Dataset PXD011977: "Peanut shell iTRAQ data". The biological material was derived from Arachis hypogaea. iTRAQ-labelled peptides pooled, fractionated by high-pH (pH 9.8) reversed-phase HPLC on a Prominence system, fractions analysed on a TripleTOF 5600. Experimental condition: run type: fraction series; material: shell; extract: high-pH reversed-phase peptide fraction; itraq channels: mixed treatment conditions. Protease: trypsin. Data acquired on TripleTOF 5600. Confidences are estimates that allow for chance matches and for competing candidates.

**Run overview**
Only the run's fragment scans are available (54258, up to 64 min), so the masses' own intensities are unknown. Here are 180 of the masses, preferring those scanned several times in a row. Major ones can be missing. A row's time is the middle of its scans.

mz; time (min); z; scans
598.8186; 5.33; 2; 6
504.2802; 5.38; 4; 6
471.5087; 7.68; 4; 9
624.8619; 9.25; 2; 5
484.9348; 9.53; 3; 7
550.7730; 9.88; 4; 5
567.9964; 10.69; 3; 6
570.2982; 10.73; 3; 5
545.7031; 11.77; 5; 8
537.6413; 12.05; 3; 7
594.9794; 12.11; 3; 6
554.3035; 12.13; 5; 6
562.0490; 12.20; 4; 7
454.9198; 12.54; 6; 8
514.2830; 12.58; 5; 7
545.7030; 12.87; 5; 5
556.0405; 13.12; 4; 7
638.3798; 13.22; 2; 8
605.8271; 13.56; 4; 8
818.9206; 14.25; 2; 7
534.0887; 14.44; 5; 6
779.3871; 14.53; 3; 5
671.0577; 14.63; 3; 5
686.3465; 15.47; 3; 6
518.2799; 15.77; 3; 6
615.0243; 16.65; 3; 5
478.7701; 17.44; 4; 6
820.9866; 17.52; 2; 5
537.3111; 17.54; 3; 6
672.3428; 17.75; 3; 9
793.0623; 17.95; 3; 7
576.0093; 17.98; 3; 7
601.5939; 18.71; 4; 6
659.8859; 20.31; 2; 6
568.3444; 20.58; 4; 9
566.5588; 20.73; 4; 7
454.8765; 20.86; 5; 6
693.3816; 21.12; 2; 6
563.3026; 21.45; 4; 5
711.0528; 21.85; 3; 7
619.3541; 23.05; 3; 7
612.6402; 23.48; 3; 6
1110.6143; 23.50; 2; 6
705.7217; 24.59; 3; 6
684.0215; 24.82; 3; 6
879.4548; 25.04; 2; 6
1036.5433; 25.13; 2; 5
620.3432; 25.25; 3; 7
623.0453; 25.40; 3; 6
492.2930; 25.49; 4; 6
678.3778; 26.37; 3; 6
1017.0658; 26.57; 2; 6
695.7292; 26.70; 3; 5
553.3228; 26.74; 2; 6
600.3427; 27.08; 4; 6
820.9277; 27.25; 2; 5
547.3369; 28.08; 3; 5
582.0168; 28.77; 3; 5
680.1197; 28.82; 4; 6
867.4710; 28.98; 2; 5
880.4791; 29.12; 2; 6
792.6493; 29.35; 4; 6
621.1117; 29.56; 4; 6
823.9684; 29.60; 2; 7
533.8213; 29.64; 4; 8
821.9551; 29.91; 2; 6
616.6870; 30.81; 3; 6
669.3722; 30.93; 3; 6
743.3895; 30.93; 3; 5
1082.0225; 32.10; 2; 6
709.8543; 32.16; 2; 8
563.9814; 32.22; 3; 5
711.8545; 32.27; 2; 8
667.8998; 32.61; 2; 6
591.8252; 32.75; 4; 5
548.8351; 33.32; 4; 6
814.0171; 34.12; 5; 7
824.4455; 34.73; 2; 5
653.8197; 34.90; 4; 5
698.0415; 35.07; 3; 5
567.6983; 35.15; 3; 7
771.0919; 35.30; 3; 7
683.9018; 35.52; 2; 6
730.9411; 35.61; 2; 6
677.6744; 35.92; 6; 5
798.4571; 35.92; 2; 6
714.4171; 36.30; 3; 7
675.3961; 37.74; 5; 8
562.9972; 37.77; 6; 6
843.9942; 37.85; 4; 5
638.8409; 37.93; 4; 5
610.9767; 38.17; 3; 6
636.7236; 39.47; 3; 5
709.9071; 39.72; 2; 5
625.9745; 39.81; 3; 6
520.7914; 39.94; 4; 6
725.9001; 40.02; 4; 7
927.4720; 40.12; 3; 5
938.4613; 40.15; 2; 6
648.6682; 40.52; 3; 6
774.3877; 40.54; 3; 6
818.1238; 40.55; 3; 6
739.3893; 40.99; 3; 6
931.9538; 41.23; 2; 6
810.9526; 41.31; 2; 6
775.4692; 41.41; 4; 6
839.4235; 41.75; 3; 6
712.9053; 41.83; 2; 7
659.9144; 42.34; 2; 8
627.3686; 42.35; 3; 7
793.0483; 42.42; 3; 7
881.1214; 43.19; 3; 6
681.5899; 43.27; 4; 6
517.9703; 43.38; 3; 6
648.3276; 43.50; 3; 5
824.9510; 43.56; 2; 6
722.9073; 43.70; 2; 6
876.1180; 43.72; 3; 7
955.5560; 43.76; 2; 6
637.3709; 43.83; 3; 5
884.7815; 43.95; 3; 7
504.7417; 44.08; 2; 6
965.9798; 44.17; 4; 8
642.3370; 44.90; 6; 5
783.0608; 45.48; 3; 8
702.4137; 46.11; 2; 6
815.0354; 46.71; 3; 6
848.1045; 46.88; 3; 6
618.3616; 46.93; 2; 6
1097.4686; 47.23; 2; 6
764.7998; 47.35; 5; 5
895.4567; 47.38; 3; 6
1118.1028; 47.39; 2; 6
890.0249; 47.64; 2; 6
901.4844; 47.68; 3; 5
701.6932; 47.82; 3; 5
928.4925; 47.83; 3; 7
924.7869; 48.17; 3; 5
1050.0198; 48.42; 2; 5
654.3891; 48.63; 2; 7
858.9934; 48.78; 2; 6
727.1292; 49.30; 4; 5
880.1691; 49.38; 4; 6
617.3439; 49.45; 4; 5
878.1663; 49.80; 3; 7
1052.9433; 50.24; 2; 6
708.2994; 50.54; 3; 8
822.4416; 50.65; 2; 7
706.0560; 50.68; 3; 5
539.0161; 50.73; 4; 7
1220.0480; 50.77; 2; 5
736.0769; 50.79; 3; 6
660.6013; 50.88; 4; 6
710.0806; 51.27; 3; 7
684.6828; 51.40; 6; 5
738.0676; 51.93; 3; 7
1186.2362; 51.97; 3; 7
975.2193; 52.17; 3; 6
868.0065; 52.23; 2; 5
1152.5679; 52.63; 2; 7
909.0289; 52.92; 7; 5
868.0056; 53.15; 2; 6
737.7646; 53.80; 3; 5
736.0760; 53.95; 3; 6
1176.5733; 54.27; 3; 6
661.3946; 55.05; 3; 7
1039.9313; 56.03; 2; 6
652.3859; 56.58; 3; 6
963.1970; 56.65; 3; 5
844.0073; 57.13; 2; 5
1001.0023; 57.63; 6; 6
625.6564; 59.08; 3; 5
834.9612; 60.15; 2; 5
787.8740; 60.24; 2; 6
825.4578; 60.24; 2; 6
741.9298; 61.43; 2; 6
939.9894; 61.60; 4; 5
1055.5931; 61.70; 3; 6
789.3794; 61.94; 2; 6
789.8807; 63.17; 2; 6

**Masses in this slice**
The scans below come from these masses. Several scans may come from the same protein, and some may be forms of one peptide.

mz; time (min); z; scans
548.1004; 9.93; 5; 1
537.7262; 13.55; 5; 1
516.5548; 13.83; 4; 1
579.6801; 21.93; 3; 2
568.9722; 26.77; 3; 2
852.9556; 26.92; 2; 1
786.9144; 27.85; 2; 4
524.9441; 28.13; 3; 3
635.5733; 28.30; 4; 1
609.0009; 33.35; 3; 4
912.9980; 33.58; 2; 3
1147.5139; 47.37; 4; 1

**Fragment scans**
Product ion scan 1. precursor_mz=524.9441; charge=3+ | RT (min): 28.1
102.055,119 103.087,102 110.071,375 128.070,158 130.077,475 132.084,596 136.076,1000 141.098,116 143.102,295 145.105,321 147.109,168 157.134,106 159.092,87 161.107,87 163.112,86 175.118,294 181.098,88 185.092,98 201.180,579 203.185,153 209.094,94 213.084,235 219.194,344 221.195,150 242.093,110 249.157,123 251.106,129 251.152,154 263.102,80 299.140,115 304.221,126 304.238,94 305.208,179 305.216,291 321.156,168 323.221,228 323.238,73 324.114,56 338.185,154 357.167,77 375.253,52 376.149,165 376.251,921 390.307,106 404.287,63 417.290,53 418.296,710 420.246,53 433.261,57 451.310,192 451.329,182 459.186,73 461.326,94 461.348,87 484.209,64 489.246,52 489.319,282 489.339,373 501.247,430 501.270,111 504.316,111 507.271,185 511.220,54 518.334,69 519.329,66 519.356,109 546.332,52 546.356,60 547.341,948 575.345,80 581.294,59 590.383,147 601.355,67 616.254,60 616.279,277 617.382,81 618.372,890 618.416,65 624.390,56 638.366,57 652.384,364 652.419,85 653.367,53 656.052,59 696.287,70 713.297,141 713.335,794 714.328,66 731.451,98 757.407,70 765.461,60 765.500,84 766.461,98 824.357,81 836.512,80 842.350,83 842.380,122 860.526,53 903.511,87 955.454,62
Call: (itraq8)-LEAIEPDYYR
Est. probability: 0.99
Peak labels: 102.055 imm E; 136.076 imm Y; 175.118 y1; 305.216 cleaved tag; 321.156 y2-NH3; 338.185 y2; 357.167 y5(2+); 376.149 internal PDY; 390.307 a1; 418.296 b1; 501.247 y3; 547.341 b2; 590.383 a3; 616.279 y4; 618.372 b3; 696.287 y5-NH3; 713.335 y5; 731.451 b4; 824.357 y6-H2O; 842.380 y6; 955.454 y7

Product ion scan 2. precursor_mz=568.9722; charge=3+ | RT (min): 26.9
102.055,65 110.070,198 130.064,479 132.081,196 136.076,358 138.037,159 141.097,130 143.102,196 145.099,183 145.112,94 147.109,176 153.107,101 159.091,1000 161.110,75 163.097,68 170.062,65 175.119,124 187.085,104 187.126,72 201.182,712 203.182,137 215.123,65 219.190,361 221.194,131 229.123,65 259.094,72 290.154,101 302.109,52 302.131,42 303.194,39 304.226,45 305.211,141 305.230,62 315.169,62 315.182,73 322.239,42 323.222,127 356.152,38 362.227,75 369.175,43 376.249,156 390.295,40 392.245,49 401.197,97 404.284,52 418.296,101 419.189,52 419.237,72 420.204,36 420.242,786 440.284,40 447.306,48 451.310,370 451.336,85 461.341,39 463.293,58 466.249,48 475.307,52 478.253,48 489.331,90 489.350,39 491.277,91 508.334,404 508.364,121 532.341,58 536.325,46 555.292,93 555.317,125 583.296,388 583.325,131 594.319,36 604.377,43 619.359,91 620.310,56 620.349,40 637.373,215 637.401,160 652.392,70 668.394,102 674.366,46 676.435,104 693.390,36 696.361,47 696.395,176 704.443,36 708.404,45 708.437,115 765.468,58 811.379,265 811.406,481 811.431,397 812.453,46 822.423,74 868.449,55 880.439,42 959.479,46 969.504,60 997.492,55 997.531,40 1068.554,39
Call: (itraq8)-DYLDWAEGK(itraq8)
Est. probability: 0.99
Peak labels: 102.055 imm E; 136.076 imm Y; 159.091 imm W; 305.211 cleaved tag; 392.245 a1; 420.242 b1; 451.310 y1; 508.334 y2; 555.317 a2; 583.296 b2; 619.359 y3-H2O; 620.349 y3-NH3; 637.373 y3; 668.394 a3; 696.395 b3; 708.404 y4; 811.406 b4; 997.492 b5

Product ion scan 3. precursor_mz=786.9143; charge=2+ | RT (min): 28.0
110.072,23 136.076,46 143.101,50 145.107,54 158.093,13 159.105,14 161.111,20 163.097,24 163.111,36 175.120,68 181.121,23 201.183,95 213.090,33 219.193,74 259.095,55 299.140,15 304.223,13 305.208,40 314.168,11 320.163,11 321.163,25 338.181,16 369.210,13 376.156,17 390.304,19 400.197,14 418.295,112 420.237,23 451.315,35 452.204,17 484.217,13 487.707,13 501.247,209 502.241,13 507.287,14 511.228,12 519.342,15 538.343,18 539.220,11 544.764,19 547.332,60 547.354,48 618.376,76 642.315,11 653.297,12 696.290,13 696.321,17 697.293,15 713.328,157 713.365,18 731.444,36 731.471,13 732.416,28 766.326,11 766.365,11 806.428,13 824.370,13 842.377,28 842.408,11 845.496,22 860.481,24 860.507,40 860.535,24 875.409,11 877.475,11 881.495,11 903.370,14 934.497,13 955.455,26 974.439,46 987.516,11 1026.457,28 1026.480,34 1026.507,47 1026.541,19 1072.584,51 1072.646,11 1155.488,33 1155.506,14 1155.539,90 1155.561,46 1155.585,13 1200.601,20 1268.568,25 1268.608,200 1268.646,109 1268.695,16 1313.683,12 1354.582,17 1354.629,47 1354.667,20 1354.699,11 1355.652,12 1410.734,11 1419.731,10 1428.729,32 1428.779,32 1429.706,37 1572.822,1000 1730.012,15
The same neutral mass as scan 1, in a different charge state and at about the same time. Recurring here: scan 1's b2, b3, y1, y2, y3, y5, y6 and y7.
Call: (itraq8)-LEAIEPDYYR
Est. probability: 0.99
Peak labels: 136.076 imm Y; 158.093 y1-NH3; 175.120 y1; 338.181 y2; 390.304 a1; 418.295 b1; 484.217 y3-NH3; 501.247 y3; 519.342 a2; 547.332 b2; 618.376 b3; 696.290 y5-NH3; 713.328 y5; 731.471 b4; 824.370 y6-H2O; 842.377 y6; 860.507 b5; 955.455 y7; 1026.480 y8; 1072.584 b7; 1155.539 y9; 1572.822 prec

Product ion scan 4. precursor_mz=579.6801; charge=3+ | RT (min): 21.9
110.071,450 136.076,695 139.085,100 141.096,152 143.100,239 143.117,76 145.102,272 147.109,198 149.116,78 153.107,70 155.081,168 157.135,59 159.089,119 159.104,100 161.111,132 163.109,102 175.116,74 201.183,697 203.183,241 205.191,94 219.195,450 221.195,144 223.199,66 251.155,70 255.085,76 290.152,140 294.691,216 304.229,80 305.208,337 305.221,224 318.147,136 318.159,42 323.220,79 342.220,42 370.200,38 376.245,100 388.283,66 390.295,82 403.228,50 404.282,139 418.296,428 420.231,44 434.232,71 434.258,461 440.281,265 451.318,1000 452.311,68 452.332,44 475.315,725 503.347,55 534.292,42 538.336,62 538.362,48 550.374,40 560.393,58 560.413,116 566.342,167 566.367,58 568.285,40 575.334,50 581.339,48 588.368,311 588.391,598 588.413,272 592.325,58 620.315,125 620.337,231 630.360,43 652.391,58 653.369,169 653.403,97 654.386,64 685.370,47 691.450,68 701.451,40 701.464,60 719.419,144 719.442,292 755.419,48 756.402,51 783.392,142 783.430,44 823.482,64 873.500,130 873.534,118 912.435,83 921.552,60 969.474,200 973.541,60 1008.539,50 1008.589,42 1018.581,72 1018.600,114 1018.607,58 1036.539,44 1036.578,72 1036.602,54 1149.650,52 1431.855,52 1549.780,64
Call: (itraq8)-IGIMPGYIHK(itraq8)
Est. probability: 0.99
Peak labels: 110.071 imm H; 136.076 imm Y; 294.691 y2(2+); 318.147 internal PGY; 390.295 a1; 418.296 b1; 451.318 y1; 475.315 b2; 560.413 a3; 568.285 internal PGYIH; 575.334 y7(2+); 588.368 y2; 588.413 b3; 691.450 a4; 701.464 y3; 719.442 b4; 873.500 b6; 921.552 y5; 1008.589 a7; 1018.581 b7-H2O; 1018.600 y6; 1036.578 b7; 1149.650 b8

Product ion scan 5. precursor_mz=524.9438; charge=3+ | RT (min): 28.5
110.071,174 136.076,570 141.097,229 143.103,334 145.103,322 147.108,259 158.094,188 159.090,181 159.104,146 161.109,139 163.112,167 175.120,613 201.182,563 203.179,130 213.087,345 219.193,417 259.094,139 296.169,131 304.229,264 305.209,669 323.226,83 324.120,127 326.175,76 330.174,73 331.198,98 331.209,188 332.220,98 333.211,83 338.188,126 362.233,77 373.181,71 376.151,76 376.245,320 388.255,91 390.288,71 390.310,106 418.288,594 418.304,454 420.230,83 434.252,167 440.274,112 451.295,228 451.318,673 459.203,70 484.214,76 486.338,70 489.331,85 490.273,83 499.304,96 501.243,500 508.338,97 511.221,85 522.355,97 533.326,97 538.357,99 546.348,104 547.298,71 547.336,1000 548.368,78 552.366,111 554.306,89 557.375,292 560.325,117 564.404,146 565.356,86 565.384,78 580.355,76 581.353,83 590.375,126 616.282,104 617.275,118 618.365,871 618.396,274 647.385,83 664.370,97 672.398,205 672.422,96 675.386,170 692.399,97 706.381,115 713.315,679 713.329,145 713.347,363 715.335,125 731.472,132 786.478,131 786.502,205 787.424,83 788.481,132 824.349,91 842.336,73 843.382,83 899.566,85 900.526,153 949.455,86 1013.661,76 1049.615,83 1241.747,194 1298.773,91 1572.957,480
The same precursor as scan 1 and at about the same time. The peaks in common include scan 1's b1, b2, b3, y1, y2, y3, y4 and y5.
Call: (itraq8)-LEAIEPDYYR
Est. probability: 0.99
Peak labels: 136.076 imm Y; 158.094 y1-NH3; 175.120 y1; 338.188 y2; 376.151 internal PDY; 390.310 a1; 418.304 b1; 484.214 y3-NH3; 501.243 y3; 547.336 b2; 590.375 a3; 616.282 y4; 618.365 b3; 713.329 y5; 731.472 b4; 824.349 y6-H2O

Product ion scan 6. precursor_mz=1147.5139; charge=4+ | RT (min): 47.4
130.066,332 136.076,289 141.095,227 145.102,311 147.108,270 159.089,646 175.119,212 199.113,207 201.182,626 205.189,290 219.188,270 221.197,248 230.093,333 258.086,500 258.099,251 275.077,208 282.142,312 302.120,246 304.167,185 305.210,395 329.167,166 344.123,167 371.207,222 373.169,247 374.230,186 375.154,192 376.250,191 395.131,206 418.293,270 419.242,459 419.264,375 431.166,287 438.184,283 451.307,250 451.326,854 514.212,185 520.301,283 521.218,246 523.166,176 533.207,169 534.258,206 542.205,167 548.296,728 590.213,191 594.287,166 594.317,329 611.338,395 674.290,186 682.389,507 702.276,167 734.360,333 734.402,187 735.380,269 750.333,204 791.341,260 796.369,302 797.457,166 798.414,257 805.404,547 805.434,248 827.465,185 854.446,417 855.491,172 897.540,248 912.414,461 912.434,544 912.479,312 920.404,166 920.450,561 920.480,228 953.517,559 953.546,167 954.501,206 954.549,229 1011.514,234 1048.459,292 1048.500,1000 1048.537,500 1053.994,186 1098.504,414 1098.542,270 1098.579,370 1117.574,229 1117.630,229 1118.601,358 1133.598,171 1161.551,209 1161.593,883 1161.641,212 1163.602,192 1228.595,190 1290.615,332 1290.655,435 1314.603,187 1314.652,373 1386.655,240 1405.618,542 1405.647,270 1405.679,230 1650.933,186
Call: (itraq8)-NEWADQIEDWENC(cam)SATDIPC(cam)PTTYASESVDDAC(cam)K(itraq8) isolated at M+1
Est. probability: 0.80
Other contenders: (itraq8)-NEWADQIEDWEN(deam)C(cam)SATDIPC(cam)PTTYASESVDDAC(cam)K(itraq8), 0.05
Peak labels for the leading candidate: 136.076 imm Y; 159.089 imm W; 305.210 cleaved tag; 375.154 internal SATD; 419.264 b1; 451.326 y1; 520.301 a2; 534.258 internal PTTYA; 548.296 b2; 594.317 y2-NH3; 611.338 y2; 682.389 y3; 805.404 b4; 912.434 y5; 920.450 b5; 1011.514 y6; 1048.500 b6; 1098.542 y7; 1161.593 b7; 1290.615 b8; 1314.603 y9; 1405.647 b9

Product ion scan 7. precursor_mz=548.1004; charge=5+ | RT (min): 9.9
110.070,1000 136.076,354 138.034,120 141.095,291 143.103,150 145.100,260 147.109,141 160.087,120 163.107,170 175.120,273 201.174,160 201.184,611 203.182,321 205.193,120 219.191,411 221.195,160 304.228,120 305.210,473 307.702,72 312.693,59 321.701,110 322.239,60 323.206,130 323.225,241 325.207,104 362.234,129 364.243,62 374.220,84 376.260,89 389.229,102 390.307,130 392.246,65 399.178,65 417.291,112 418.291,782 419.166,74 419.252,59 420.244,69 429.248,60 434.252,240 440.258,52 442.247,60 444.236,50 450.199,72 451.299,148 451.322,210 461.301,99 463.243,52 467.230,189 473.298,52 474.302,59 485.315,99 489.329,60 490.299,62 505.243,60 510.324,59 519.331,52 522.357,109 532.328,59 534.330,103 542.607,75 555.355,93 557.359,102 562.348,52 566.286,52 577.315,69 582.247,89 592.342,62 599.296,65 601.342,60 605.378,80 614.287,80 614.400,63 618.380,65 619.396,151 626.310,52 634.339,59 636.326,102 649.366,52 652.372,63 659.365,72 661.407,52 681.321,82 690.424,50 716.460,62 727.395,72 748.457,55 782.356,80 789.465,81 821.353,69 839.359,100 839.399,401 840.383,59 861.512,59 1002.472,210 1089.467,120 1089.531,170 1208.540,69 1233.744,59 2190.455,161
Call: not identified

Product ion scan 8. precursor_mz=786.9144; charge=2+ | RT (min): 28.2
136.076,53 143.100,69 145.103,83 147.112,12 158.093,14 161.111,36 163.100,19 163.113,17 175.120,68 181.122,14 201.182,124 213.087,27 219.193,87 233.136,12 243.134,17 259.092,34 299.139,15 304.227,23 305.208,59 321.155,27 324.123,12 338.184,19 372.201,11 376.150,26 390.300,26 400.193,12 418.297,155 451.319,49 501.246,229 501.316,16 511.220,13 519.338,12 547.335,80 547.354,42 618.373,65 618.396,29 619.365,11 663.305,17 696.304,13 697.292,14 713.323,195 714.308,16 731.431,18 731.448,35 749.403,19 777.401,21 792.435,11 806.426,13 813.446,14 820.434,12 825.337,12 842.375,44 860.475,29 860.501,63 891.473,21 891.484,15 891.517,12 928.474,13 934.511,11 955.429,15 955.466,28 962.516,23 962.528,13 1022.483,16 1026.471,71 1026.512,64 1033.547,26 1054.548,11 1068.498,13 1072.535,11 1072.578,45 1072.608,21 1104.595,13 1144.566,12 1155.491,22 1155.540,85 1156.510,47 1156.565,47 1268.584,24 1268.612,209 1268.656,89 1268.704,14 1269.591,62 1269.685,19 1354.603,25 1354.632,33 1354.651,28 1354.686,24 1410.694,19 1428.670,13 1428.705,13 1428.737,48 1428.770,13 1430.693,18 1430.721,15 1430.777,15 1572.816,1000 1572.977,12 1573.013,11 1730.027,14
Same precursor as scan 3 and at about the same time. The peaks in common include that scan's y1, y2, y3, y5, y6, y7, y8 and y9.
Call: (itraq8)-LEAIEPDYYR
Est. probability: 0.99
Peak labels: 136.076 imm Y; 158.093 y1-NH3; 175.120 y1; 321.155 y2-NH3; 338.184 y2; 376.150 internal PDY; 390.300 a1; 418.297 b1; 501.246 y3; 519.338 a2; 547.335 b2; 618.373 b3; 696.304 y5-NH3; 713.323 y5; 731.448 b4; 825.337 y6-NH3; 842.375 y6; 860.501 b5; 955.466 y7; 1026.471 y8; 1072.578 b7; 1155.540 y9; 1572.816 prec

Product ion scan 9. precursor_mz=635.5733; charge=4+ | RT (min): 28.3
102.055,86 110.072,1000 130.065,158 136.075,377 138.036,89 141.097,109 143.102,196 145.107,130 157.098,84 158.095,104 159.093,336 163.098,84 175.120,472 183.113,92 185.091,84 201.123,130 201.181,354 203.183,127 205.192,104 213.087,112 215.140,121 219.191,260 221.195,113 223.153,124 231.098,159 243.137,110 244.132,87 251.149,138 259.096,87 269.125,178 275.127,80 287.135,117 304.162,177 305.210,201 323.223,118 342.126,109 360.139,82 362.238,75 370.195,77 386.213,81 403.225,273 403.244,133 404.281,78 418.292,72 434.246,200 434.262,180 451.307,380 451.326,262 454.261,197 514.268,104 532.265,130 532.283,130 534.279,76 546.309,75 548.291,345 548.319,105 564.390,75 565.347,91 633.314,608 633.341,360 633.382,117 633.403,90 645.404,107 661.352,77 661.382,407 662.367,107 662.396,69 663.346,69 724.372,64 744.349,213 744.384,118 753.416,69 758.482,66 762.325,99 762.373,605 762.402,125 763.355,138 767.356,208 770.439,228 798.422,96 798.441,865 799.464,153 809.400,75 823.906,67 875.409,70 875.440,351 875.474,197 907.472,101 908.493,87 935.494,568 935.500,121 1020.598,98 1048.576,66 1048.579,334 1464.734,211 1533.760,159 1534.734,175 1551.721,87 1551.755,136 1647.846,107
Call: (itraq8)-ENLHHIWDDSIIETEVER
Est. probability: 0.99
Peak labels: 102.055 imm E; 110.072 imm H; 158.095 y1-NH3; 159.093 imm W; 175.120 y1; 183.113 internal SI-H2O; 201.123 internal SI; 213.087 internal ET-H2O; 231.098 internal ET; 251.149 internal LH; 275.127 internal HH; 287.135 y2-NH3; 304.162 y2; 305.210 cleaved tag; 360.139 internal ETE; 403.225 y3; 434.262 b1; 514.268 y4-H2O; 532.265 y4; 548.291 b2; 633.314 y5; 633.382 a3; 661.382 b3; 744.349 y6-H2O; 762.373 y6; 798.441 b4; 823.906 b11-H2O(2+); 875.440 y7; 935.500 b5; 1048.579 b6; 1464.734 b9; 1533.760 b10-H2O; 1534.734 b10-NH3; 1551.755 b10

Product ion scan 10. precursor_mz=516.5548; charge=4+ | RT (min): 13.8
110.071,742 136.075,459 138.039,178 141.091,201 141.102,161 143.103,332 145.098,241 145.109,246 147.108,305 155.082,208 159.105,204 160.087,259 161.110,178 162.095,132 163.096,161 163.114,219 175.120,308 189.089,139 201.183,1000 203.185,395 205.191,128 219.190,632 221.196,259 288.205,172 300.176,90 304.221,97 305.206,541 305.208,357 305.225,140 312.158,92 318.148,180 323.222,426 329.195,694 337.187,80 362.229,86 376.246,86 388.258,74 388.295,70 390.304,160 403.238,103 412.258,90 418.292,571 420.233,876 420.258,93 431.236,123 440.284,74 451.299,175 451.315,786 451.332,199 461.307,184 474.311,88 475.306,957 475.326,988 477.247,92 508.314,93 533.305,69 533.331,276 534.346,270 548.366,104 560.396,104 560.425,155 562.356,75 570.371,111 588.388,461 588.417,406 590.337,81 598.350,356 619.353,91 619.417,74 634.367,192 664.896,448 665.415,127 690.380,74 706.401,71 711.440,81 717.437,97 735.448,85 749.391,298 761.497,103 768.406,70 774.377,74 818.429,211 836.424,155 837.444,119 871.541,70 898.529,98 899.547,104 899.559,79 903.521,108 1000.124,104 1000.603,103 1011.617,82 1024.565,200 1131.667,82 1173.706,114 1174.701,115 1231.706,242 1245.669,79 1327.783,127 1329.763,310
Call: (itraq8)-IGIM(ox)PGYIHK(itraq8)PGR
Est. probability: 0.99
Peak labels: 110.071 imm H; 136.075 imm Y; 175.120 y1; 318.148 internal GIM(ox); 329.195 y3; 390.304 a1; 418.292 b1; 475.326 b2; 664.896 y9(2+); 717.437 b4-H2O; 735.448 b4; 761.497 y4; 1011.617 y6; 1174.701 y7; 1231.706 y8

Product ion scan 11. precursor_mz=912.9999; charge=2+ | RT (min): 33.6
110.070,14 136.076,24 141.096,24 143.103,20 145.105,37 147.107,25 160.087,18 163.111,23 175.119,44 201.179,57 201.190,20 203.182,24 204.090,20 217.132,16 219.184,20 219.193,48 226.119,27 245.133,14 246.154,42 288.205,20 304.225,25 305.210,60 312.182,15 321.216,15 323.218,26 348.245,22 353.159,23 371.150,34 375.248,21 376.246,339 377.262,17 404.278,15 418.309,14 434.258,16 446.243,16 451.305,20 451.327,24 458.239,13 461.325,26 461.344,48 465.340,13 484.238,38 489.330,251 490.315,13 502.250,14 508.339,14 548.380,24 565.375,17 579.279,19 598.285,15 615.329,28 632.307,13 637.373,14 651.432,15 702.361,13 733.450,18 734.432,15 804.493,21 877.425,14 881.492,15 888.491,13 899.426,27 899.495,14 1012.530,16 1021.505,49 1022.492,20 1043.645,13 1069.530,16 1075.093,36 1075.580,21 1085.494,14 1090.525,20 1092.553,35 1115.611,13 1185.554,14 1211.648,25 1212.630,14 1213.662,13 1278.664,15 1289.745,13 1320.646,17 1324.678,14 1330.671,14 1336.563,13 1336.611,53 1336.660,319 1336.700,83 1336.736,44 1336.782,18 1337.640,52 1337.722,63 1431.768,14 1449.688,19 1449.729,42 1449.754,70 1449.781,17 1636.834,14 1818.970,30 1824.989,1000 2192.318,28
Call: (itraq8)-ALPFASGFVGQAEAR
Est. probability: 0.99
Peak labels: 175.119 y1; 246.154 y2; 305.210 cleaved tag; 376.246 b1; 446.243 y4; 461.344 a2; 489.330 b2; 502.250 y10-H2O(2+); 733.450 b4; 804.493 b5; 1021.505 y10; 1092.553 y11; 1336.660 y13; 1449.754 y14; 1824.989 prec

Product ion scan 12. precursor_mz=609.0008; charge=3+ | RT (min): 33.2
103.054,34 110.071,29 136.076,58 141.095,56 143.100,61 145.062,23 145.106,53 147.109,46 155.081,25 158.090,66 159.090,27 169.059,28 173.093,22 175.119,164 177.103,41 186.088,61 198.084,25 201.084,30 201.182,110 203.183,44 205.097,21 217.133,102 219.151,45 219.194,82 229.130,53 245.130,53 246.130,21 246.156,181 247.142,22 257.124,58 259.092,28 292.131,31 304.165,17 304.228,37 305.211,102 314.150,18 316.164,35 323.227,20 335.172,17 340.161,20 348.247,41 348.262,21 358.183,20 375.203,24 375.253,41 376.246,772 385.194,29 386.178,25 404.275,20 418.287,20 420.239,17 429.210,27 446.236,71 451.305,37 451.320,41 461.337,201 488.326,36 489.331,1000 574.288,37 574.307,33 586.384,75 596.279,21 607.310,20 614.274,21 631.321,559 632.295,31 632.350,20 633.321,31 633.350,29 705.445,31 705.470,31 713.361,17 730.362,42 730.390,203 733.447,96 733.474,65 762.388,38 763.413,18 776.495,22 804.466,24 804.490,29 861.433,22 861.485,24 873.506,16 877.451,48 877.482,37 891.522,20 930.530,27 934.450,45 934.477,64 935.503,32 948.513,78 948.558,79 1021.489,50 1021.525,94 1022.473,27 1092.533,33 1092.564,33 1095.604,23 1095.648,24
Same neutral mass as scan 11, at another charge and at about the same time. The peaks in common include scan 11's b2, b4, b5, y1, y2, y4, y10 and y11.
Call: (itraq8)-ALPFASGFVGQAEAR
Est. probability: 0.99
Peak labels: 145.062 internal SG; 158.090 y1-NH3; 175.119 y1; 177.103 internal GF-CO; 186.088 internal GQ; 205.097 internal GF; 217.133 internal PF-CO; 229.130 y2-NH3; 245.130 internal PF; 246.156 y2; 247.142 internal FV; 257.124 internal GQA; 292.131 internal SGF; 304.165 internal GFV; 305.211 cleaved tag; 316.164 y6(2+); 375.203 y3; 376.246 b1; 429.210 y4-NH3; 446.236 y4; 461.337 a2; 489.331 b2; 574.288 y5; 586.384 b3; 631.321 y6; 713.361 y7-NH3; 730.390 y7; 733.447 b4; 776.495 a5; 804.490 b5; 873.506 b6-H2O; 877.451 y8; 891.522 b6; 930.530 b7-H2O; 934.477 y9; 948.558 b7; 1021.489 y10; 1092.533 y11; 1095.604 b8

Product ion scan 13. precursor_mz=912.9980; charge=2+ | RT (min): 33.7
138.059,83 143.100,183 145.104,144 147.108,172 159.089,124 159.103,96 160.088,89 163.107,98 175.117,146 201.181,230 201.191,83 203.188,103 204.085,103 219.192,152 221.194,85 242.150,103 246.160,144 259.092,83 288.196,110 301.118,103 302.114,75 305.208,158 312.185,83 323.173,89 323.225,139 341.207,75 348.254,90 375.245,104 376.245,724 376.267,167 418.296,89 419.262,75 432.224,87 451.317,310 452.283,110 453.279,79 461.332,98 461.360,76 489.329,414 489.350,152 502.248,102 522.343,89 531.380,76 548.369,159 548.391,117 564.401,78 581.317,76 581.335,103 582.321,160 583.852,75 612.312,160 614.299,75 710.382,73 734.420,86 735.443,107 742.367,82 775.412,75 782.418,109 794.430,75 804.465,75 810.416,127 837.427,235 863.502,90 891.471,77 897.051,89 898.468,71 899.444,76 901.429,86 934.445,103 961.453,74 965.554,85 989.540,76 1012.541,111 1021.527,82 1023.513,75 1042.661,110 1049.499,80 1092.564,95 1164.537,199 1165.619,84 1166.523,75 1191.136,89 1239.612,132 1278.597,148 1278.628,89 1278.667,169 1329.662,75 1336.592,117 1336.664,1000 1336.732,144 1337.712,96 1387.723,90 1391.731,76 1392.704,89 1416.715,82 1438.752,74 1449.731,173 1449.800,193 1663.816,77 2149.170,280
Same neutral mass as scan 12, in a different charge state and at about the same time. Recurring here: scan 12's b1, b2, y1 and y2.
Call: (itraq8)-ALPFASGFVGQAEAR
Est. probability: 0.90
Peak labels: 175.117 y1; 246.160 y2; 348.254 a1; 376.245 b1; 432.224 internal FVGQ; 461.332 a2; 489.329 b2; 502.248 y10-H2O(2+); 614.299 y6-NH3; 1092.564 y11; 1239.612 y12; 1336.664 y13; 1449.731 y14

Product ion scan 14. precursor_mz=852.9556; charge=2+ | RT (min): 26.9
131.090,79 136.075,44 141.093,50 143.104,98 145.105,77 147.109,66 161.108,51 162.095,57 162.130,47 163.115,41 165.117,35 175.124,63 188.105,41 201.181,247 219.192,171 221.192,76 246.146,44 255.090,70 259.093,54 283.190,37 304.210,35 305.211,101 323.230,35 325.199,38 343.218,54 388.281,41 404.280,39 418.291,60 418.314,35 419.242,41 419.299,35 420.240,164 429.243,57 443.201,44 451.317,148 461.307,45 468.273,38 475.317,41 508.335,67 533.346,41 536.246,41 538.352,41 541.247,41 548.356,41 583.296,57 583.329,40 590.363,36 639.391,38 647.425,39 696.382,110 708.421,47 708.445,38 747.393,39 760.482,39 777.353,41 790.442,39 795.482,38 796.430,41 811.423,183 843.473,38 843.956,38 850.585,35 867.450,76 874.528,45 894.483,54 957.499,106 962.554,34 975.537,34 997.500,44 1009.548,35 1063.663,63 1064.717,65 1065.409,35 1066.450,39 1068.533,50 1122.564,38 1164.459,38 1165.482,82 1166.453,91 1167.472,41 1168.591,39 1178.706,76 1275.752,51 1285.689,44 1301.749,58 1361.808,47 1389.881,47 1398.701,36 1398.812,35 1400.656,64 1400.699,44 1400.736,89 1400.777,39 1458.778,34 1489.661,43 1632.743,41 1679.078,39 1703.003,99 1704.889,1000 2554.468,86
Same neutral mass as scan 2, at another charge and at about the same time. The peaks in common include that scan's b1, b2, b3, b4, b5, y1 and y2.
Call: (itraq8)-DYLDWAEGK(itraq8)
Est. probability: 0.99
Peak labels: 136.075 imm Y; 305.211 cleaved tag; 420.240 b1; 451.317 y1; 508.335 y2; 583.296 b2; 696.382 b3; 708.421 y4; 811.423 b4; 843.956 prec-H2O(2+); 894.483 y5; 997.500 b5; 1068.533 b6; 1285.689 y8

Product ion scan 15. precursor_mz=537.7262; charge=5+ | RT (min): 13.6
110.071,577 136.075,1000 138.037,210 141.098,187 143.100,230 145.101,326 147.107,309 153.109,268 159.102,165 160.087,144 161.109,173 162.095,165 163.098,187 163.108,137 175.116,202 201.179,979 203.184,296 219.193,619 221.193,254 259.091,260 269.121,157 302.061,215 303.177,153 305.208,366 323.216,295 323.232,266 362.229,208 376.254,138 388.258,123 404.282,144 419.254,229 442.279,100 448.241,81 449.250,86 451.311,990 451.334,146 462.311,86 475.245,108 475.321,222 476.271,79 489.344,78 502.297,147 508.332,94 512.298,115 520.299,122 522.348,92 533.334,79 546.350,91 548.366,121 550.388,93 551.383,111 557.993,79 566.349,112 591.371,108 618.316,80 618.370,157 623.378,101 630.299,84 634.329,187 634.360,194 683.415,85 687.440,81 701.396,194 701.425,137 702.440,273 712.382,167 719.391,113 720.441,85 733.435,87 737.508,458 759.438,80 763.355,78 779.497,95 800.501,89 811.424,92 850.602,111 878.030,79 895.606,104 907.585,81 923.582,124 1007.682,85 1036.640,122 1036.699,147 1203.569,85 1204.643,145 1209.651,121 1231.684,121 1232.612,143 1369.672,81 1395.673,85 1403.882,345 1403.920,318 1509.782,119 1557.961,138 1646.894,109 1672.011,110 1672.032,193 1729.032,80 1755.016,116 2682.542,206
Call: (itraq8)-AVGILK(itraq8)GAVLEDTVSDGK(itraq8)
Est. probability: 0.35
Other contenders: another sequence or form, 0.65
Peak labels: 303.177 y3-H2O(2+); 376.254 b1; 451.311 y1; 475.321 b2; 508.332 y2; 623.378 y3; 634.329 y9(2+); 719.391 y11(2+)

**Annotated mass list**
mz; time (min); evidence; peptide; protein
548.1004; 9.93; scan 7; no label; -
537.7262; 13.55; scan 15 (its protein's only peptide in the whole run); (itraq8)-AVGILK(itraq8)GAVLEDTVSDGK(itraq8) (only a guess); Uncharacterized protein (A0A444YWM7), if the peptide is right (rests on one peptide)
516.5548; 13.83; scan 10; (itraq8)-IGIM(ox)PGYIHK(itraq8)PGR; Succinate--CoA ligase [ADP-forming] subunit alpha, mitochondrial (A0A444YYS4)
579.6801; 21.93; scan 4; (itraq8)-IGIMPGYIHK(itraq8); Succinate--CoA ligase [ADP-forming] subunit alpha, mitochondrial (A0A444YYS4)
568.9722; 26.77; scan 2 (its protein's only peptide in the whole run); (itraq8)-DYLDWAEGK(itraq8); Lysophospholipid acyltransferase (A0A444WQZ0) (rests on one peptide)
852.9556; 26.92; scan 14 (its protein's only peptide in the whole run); (itraq8)-DYLDWAEGK(itraq8); Lysophospholipid acyltransferase (A0A444WQZ0) (rests on one peptide)
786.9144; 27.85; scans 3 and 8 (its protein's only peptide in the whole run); (itraq8)-LEAIEPDYYR; Cupin type-1 domain-containing protein (A0A445CPP8) (rests on one peptide)
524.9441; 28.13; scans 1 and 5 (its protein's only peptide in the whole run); (itraq8)-LEAIEPDYYR; Cupin type-1 domain-containing protein (A0A445CPP8) (rests on one peptide)
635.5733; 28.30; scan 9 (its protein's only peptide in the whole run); (itraq8)-ENLHHIWDDSIIETEVER; Aspergillus nuclease S1 (A0A445D038) (rests on one peptide)
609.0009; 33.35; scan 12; (itraq8)-ALPFASGFVGQAEAR; RuvB-like helicase (A0A444XCD3)
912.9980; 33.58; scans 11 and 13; (itraq8)-ALPFASGFVGQAEAR; RuvB-like helicase (A0A444XCD3)
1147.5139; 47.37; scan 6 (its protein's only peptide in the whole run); (itraq8)-NEWADQIEDWENC(cam)SATDIPC(cam)PTTYASESVDDAC(cam)K(itraq8) isolated at M+1 (uncertain); Aspergillus nuclease S1 (A0A445D038) (rests on one peptide)

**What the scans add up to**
- Scans 4 and 10: 2 peptides of Succinate--CoA ligase [ADP-forming] subunit alpha, mitochondrial (Ahy_B05g074385, A0A444YYS4). These scans cover residues 167-179 of its 328 residues.
- Scans 6 and 9: 2 peptides of Aspergillus nuclease S1 (Ahy_A05g022245, A0A445D038). These scans cover residues 176-193 and 212-245 of its 296 residues.